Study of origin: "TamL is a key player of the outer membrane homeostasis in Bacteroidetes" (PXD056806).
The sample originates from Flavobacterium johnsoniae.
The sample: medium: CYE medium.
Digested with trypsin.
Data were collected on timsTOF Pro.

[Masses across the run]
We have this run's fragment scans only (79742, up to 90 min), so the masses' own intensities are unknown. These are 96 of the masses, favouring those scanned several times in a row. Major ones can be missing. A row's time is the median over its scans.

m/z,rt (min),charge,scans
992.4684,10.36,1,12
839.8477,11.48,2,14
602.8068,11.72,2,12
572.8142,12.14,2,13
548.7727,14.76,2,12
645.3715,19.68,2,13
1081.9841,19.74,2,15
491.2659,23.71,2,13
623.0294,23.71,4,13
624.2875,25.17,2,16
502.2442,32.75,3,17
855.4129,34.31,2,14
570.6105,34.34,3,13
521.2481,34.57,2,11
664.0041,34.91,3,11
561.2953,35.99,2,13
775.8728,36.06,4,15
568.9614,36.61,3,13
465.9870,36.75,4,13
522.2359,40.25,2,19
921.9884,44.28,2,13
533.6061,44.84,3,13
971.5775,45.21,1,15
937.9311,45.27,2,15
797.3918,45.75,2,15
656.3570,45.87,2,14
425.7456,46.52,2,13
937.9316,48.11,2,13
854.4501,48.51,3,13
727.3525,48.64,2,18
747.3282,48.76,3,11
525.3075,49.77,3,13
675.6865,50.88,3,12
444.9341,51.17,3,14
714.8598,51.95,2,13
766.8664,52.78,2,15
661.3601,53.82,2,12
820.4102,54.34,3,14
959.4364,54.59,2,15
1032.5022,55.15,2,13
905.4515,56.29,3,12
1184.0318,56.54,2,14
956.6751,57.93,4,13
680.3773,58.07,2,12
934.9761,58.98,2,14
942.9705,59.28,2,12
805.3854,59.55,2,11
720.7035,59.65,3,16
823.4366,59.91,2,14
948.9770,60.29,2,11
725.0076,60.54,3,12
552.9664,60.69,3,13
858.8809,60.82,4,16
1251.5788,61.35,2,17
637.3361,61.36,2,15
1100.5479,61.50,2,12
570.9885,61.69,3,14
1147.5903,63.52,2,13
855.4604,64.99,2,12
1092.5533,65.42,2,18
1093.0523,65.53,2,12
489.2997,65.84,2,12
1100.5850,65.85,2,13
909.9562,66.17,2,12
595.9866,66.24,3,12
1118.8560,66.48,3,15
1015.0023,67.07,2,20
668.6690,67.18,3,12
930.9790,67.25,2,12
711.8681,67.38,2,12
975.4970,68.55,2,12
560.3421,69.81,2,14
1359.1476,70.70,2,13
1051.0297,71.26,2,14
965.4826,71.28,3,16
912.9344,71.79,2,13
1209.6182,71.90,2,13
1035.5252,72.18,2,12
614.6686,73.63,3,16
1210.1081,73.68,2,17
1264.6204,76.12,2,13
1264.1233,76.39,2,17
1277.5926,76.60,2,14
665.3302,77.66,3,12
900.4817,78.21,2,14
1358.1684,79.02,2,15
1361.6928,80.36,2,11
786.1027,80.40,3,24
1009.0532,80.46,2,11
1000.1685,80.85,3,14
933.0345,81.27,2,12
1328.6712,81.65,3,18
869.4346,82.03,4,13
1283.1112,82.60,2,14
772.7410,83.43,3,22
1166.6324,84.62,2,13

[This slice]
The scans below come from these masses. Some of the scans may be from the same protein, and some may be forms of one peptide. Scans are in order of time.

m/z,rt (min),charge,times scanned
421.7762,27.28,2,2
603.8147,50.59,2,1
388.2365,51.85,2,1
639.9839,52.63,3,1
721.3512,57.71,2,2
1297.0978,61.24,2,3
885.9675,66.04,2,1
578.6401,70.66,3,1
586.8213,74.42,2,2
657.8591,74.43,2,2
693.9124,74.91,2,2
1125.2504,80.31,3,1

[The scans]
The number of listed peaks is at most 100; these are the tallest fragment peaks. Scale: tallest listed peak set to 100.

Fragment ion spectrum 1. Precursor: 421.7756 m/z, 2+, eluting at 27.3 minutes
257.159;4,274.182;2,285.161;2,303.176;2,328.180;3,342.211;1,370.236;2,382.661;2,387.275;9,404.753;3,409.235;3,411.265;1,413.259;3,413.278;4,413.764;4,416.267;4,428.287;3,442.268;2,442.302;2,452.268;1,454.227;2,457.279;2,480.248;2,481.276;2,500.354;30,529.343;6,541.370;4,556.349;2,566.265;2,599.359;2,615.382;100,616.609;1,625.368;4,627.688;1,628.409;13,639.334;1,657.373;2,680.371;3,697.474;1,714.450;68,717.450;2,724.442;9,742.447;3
Peak identities:
m/z 387.275: y3
m/z 500.354: y4
m/z 615.382: y5
m/z 714.450: y6
m/z 257.159: y2-NH3
m/z 413.259: parent-NH3^2
Match: KVDILVR
Match probability: 0.99
Alternative assignments: -
From: DUF4861 domain-containing protein (Fjoh_3122, A5FF84)

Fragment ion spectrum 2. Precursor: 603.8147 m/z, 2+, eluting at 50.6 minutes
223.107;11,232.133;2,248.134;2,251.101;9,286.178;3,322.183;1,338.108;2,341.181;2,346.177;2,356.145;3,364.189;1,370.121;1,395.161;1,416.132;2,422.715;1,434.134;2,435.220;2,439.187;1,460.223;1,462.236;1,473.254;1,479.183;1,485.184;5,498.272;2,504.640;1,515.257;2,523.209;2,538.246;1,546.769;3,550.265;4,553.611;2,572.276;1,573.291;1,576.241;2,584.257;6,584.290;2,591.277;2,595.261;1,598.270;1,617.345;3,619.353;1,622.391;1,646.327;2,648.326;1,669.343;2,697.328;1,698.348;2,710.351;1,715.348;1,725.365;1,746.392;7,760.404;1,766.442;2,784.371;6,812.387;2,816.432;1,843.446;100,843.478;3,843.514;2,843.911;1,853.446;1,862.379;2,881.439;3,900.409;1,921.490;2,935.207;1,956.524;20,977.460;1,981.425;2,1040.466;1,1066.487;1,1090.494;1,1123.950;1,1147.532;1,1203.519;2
Peak identities:
m/z 843.446: y7
m/z 956.524: y8
m/z 251.101: b2
m/z 364.189: b3
m/z 725.365: y6-NH3
m/z 346.177: b3-H2O
m/z 584.290: b5-H2O
m/z 223.107: a2
m/z 485.184: int. THDM
Match: SYITHDMIVK
Match probability: 0.60
Alternative assignments: anything else - 0.40
From: Sugar hydrolase (BKM63_18905, A0A1J7C5G6), if the peptide is right

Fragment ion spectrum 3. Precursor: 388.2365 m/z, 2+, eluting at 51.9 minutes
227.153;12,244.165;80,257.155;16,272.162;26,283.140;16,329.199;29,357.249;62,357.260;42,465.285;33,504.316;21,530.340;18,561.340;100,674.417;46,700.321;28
Peak identities:
m/z 244.165: y2
m/z 357.249: y3
m/z 504.316: y4
m/z 561.340: y5
m/z 674.417: y6
m/z 272.162: b3
m/z 329.199: y6-NH3^2
Match: TIGFLPK
Match probability: 0.90
Alternative assignments: -
From: Peptidase family M28 (SAMN05444388_103440, A0A1M5LFZ9)

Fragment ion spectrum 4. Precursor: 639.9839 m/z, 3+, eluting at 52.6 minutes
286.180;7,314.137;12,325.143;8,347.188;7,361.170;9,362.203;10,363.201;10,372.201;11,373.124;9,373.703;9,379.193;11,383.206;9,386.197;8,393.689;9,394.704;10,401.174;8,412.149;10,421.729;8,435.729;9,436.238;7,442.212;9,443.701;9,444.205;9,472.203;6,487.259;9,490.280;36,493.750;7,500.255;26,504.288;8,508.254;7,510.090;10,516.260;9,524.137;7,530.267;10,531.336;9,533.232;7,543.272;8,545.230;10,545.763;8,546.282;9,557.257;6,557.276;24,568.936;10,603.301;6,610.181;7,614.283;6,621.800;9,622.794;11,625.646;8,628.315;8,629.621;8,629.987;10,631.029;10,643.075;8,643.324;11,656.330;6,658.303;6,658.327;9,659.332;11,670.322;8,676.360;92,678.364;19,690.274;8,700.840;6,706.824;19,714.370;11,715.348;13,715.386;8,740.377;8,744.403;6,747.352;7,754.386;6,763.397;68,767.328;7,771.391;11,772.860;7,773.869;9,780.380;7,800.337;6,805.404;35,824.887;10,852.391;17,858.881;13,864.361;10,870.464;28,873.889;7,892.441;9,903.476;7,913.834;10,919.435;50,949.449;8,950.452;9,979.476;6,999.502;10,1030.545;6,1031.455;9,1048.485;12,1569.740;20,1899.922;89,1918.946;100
Peak identities:
m/z 490.280: y4
m/z 676.360: y5
m/z 805.404: y6
m/z 919.435: y7
m/z 1048.485: y8
m/z 658.327: y11^2
m/z 546.282: b5
m/z 603.301: b6
m/z 771.391: b8
m/z 386.197: b8^2
m/z 870.464: b9
m/z 435.729: b9^2
m/z 999.502: b10
m/z 500.255: b10^2
m/z 557.276: b11^2
m/z 621.800: b12^2
m/z 659.332: y5-NH3
m/z 1031.455: y8-NH3
m/z 472.203: int. VENE
Match: TIGHHGPAVENEWMALR
Match probability: 0.99
Alternative assignments: -
From: DUF4861 domain-containing protein (Fjoh_3122, A5FF84)

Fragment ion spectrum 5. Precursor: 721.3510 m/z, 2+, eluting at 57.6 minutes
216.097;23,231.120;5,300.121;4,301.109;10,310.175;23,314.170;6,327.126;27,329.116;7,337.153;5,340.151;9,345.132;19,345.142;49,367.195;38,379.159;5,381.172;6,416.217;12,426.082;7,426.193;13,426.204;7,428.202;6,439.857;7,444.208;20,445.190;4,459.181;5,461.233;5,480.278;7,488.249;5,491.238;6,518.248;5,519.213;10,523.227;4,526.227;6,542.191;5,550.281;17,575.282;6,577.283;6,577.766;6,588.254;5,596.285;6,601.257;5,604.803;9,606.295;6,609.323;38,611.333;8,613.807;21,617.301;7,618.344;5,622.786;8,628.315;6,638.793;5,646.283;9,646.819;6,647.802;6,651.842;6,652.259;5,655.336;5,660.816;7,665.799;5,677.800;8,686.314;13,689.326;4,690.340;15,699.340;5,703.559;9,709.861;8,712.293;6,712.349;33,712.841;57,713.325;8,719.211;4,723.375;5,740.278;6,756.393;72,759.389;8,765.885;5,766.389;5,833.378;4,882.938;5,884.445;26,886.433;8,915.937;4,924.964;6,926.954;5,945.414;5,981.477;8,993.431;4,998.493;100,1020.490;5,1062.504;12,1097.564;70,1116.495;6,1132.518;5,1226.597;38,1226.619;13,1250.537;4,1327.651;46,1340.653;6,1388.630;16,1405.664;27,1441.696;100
Peak identities: no ion series assigned
Match: none found

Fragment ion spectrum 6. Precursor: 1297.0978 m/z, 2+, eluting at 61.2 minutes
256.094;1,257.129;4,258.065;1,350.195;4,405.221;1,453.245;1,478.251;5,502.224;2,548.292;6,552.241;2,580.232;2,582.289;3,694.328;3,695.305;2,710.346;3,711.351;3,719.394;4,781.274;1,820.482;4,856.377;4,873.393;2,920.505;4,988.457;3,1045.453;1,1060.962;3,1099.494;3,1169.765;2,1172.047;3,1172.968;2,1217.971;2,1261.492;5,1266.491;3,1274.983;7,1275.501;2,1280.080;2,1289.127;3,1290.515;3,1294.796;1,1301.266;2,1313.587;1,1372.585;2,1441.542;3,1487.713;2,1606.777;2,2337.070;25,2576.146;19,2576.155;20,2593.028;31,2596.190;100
Peak identities:
m/z 548.292: y5
m/z 2337.070: y23
m/z 257.129: b2
m/z 710.346: b6
m/z 873.393: b7
m/z 988.457: b8
m/z 1045.453: b9
m/z 580.232: b5-NH3
m/z 856.377: b7-NH3
Match: QQPDQIYN(deam)GANDDASGVTAVAQMAK
Match probability: 0.65
Alternative assignments: anything else - 0.35
From: Peptidase family M28 (SAMN05444388_103440, A0A1M5LFZ9), if the peptide is right

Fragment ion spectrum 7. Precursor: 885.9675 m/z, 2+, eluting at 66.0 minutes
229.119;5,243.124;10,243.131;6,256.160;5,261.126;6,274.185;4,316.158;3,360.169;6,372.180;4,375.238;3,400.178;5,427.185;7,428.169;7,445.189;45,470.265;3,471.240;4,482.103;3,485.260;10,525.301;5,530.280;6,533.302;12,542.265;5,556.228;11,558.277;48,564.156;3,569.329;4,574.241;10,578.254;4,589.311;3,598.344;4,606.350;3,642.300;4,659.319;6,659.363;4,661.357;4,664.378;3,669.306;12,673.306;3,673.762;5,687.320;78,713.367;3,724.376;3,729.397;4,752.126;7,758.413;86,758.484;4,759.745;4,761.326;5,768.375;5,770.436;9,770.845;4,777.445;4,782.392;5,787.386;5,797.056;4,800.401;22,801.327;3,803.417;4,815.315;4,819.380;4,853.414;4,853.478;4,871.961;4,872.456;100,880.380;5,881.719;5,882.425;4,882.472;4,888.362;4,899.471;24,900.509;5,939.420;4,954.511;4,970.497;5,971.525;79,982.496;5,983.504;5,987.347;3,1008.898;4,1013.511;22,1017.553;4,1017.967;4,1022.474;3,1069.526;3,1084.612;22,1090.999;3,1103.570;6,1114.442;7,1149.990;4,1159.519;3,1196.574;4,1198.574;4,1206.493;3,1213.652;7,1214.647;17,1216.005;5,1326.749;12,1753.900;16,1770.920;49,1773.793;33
Peak identities:
m/z 274.185: y2
m/z 375.238: y3
m/z 533.302: y5
m/z 661.357: y6
m/z 758.413: y7
m/z 872.456: y8
m/z 971.525: y9
m/z 1084.612: y10
m/z 1213.652: y11
m/z 1326.749: y12
m/z 445.189: b4
m/z 558.277: b5
m/z 687.320: b6
m/z 800.401: b7
m/z 899.471: b8
m/z 1013.511: b9
m/z 954.511: y9-NH3
m/z 427.185: b4-H2O
m/z 669.306: b6-H2O
m/z 782.392: b7-H2O
m/z 530.280: a5
m/z 659.319: a6
m/z 1770.920: parent
m/z 229.119: int. DL
m/z 243.131: int. LE
m/z 471.240: int. DLEI
m/z 485.260: int. LEIE
Match: SDLEIEIVNPQGTTVR
Match probability: 0.99
Alternative assignments: -
From: Proprotein convertase, P (Fjoh_0798, A5FLU4)

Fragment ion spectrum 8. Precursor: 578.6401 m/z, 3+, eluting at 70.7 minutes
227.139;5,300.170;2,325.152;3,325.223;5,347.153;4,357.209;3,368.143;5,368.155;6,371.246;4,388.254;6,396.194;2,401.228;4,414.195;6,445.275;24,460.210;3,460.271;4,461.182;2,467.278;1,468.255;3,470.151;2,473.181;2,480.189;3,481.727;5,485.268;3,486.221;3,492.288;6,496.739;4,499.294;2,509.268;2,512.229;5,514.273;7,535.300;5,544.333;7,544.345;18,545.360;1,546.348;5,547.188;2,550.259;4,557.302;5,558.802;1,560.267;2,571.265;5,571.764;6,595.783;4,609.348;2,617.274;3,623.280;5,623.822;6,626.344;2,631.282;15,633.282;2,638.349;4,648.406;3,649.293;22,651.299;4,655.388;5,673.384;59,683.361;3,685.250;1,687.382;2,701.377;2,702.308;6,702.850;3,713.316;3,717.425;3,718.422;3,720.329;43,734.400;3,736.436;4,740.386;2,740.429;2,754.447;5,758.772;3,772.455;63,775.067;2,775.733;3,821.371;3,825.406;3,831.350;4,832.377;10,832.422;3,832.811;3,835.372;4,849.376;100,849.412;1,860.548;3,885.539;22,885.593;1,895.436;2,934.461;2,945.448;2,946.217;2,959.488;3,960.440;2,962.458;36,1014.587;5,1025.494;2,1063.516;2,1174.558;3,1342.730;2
Peak identities:
m/z 388.254: y4
m/z 445.275: y5
m/z 544.345: y6
m/z 673.384: y7
m/z 772.455: y8
m/z 885.539: y9
m/z 1014.587: y10
m/z 649.293: b6
m/z 325.152: b6^2
m/z 720.329: b7
m/z 849.376: b8
m/z 962.458: b9
m/z 481.727: b9^2
m/z 595.783: b11^2
m/z 655.388: y7-H2O
m/z 754.447: y8-H2O
m/z 461.182: b4-H2O
m/z 631.282: b6-H2O
m/z 702.308: b7-H2O
m/z 831.350: b8-H2O
m/z 934.461: a9
Match: HPEDVAAEIVEVGGAIK
Match probability: 0.99
Alternative assignments: -
From: DUF4861 domain-containing protein (Fjoh_3122, A5FF84)

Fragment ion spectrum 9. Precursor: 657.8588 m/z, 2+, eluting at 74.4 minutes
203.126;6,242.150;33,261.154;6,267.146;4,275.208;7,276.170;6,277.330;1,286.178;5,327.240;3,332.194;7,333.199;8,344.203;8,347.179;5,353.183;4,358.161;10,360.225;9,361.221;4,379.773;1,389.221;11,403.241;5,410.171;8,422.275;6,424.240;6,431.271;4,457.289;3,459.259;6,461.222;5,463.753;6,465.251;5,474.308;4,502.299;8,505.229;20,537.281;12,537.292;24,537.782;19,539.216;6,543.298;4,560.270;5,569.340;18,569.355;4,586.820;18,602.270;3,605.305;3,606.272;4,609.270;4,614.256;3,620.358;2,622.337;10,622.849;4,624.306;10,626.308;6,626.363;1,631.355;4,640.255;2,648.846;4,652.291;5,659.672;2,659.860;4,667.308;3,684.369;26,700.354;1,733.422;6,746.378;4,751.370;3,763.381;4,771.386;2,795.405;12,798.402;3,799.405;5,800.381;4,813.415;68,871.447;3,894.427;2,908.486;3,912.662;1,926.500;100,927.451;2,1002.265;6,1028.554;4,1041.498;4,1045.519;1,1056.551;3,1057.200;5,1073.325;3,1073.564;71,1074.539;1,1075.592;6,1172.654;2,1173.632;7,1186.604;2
Peak identities:
m/z 275.208: y2
m/z 422.275: y3
m/z 569.340: y4
m/z 684.369: y5
m/z 813.415: y6
m/z 926.500: y7
m/z 463.753: y7^2
m/z 1073.564: y8
m/z 537.292: y8^2
m/z 1172.654: y9
m/z 586.820: y9^2
m/z 622.337: y10^2
m/z 242.150: b3
m/z 389.221: b4
m/z 502.299: b5
m/z 631.355: b6
m/z 746.378: b7
m/z 795.405: y6-H2O
m/z 908.486: y7-H2O
m/z 1056.551: y8-NH3
m/z 361.221: a4
m/z 474.308: a5
m/z 648.846: parent-H2O^2
m/z 276.170: int. FK
m/z 358.161: int. LED
m/z 410.171: int. DFF
m/z 505.229: int. FLED
m/z 539.216: int. EDFF
Match: AAVFLEDFFKK
Match probability: 0.99
Alternative assignments: -
From: Peptidase family M28 (SAMN05444388_103440, A0A1M5LFZ9)

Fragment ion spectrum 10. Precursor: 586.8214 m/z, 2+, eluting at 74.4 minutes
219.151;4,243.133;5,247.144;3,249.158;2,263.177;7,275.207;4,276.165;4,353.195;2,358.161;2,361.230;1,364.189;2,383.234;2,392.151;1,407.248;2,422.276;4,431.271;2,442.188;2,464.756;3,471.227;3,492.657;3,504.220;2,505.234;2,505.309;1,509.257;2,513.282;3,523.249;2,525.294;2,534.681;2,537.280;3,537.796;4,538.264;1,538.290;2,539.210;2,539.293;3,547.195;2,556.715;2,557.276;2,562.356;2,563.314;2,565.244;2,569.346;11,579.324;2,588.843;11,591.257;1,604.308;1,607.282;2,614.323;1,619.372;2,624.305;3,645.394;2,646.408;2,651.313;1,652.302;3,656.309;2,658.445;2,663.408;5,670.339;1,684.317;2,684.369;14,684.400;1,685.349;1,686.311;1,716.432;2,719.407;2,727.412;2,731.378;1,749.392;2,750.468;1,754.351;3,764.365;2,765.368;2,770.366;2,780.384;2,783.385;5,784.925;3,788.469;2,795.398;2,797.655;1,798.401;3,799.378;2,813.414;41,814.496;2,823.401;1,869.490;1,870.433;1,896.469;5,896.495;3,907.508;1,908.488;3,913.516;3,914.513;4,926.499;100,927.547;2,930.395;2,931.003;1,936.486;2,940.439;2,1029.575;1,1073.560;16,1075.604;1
Against scan 9, the neutral mass is about 142.07 Da lighter. Recurring here: scan 9's y2, y3, y4, y5, y6, y7, y8 and y8^2. Moved by the same mass: scan 9's b4 to 247.144 (b2 here).
Peak identities:
m/z 275.207: y2
m/z 422.276: y3
m/z 569.346: y4
m/z 684.369: y5
m/z 813.414: y6
m/z 926.499: y7
m/z 1073.560: y8
m/z 537.280: y8^2
m/z 247.144: b2
m/z 795.398: y6-H2O
m/z 908.488: y7-H2O
m/z 219.151: a2
m/z 243.133: int. LE
m/z 358.161: int. LED
m/z 538.264: int. DFFK
m/z 539.210: int. EDFF
Match: VFLEDFFKK
Match probability: 0.99
Alternative assignments: -
From: Peptidase family M28 (SAMN05444388_103440, A0A1M5LFZ9)

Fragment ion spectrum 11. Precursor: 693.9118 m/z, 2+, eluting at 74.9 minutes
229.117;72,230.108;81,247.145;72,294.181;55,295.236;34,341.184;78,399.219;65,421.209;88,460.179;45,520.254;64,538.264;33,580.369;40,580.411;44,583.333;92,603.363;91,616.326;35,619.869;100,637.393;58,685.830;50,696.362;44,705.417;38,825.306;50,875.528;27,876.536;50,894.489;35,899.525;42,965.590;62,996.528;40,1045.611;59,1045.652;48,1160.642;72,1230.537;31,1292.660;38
Peak identities: no ion series assigned
Match: no confident match

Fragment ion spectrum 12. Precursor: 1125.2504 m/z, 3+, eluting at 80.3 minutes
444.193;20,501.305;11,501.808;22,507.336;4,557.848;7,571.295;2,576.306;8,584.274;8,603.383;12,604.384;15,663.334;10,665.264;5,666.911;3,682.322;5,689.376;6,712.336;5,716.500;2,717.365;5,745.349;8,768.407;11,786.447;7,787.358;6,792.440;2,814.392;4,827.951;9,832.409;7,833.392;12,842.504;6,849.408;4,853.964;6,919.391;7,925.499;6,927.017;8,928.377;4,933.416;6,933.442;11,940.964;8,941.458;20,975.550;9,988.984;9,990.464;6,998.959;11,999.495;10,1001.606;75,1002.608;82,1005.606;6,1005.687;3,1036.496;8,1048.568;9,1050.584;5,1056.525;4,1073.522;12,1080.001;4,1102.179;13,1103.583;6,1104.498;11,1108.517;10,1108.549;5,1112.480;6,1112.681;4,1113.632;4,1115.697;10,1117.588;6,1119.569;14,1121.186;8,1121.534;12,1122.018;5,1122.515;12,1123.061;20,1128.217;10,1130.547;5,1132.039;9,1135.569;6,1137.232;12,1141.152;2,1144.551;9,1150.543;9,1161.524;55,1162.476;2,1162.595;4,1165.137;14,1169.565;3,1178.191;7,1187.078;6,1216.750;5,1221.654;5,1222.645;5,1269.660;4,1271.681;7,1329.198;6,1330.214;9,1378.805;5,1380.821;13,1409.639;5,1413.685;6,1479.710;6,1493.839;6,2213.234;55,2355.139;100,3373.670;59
Peak identities:
m/z 603.383: y5
m/z 1001.606: y9
m/z 501.305: y9^2
m/z 557.848: y10^2
m/z 1378.805: y12
m/z 1493.839: y13
m/z 2213.234: y21
m/z 1271.681: y24^2
m/z 444.193: b4
m/z 933.442: b9
m/z 1161.524: b11
m/z 814.392: b8-H2O
m/z 1409.639: b14-NH3
m/z 2355.139: b23-H2O
m/z 1119.569: parent-NH3^3
m/z 1002.608: y9+i
Match: SC(cam)PVSSTITNNPPAVNAGIDYTIPISTPFVLK
Match probability: 0.90
Alternative assignments: -
From: Proprotein convertase, P (Fjoh_0798, A5FLU4)

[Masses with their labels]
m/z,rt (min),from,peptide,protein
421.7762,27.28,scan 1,KVDILVR,DUF4861 domain-containing protein (A5FF84)
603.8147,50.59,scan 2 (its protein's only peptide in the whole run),SYITHDMIVK (uncertain),"Sugar hydrolase (A0A1J7C5G6), if the peptide is right (rests on one peptide)"
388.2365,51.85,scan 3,TIGFLPK,Peptidase family M28 (A0A1M5LFZ9)
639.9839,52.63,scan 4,TIGHHGPAVENEWMALR,DUF4861 domain-containing protein (A5FF84)
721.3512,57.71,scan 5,not assigned,-
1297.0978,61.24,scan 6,QQPDQIYN(deam)GANDDASGVTAVAQMAK (uncertain),"Peptidase family M28 (A0A1M5LFZ9), if the peptide is right"
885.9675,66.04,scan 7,SDLEIEIVNPQGTTVR,"Proprotein convertase, P (A5FLU4)"
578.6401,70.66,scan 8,HPEDVAAEIVEVGGAIK,DUF4861 domain-containing protein (A5FF84)
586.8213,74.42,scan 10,VFLEDFFKK,Peptidase family M28 (A0A1M5LFZ9)
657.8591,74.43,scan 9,AAVFLEDFFKK,Peptidase family M28 (A0A1M5LFZ9)
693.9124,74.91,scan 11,not assigned,-
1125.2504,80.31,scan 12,SC(cam)PVSSTITNNPPAVNAGIDYTIPISTPFVLK,"Proprotein convertase, P (A5FLU4)"

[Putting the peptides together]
- Scans 1, 4 and 8: 3 peptides of DUF4861 domain-containing protein (Fjoh_3122, A5FF84). These scans cover residues 48-64, 160-166 and 215-231 of its 283 residues.
- Scans 3, 9 and 10: 3 peptides of Peptidase family M28 (SAMN05444388_103440, A0A1M5LFZ9). These scans cover residues 70-80 and 241-247 of its 325 residues. Scan 6 may belong here too.
- Scans 7 and 12: 2 peptides of Proprotein convertase, P (Fjoh_0798, A5FLU4). These scans cover residues 411-442 and 703-718 of its 886 residues.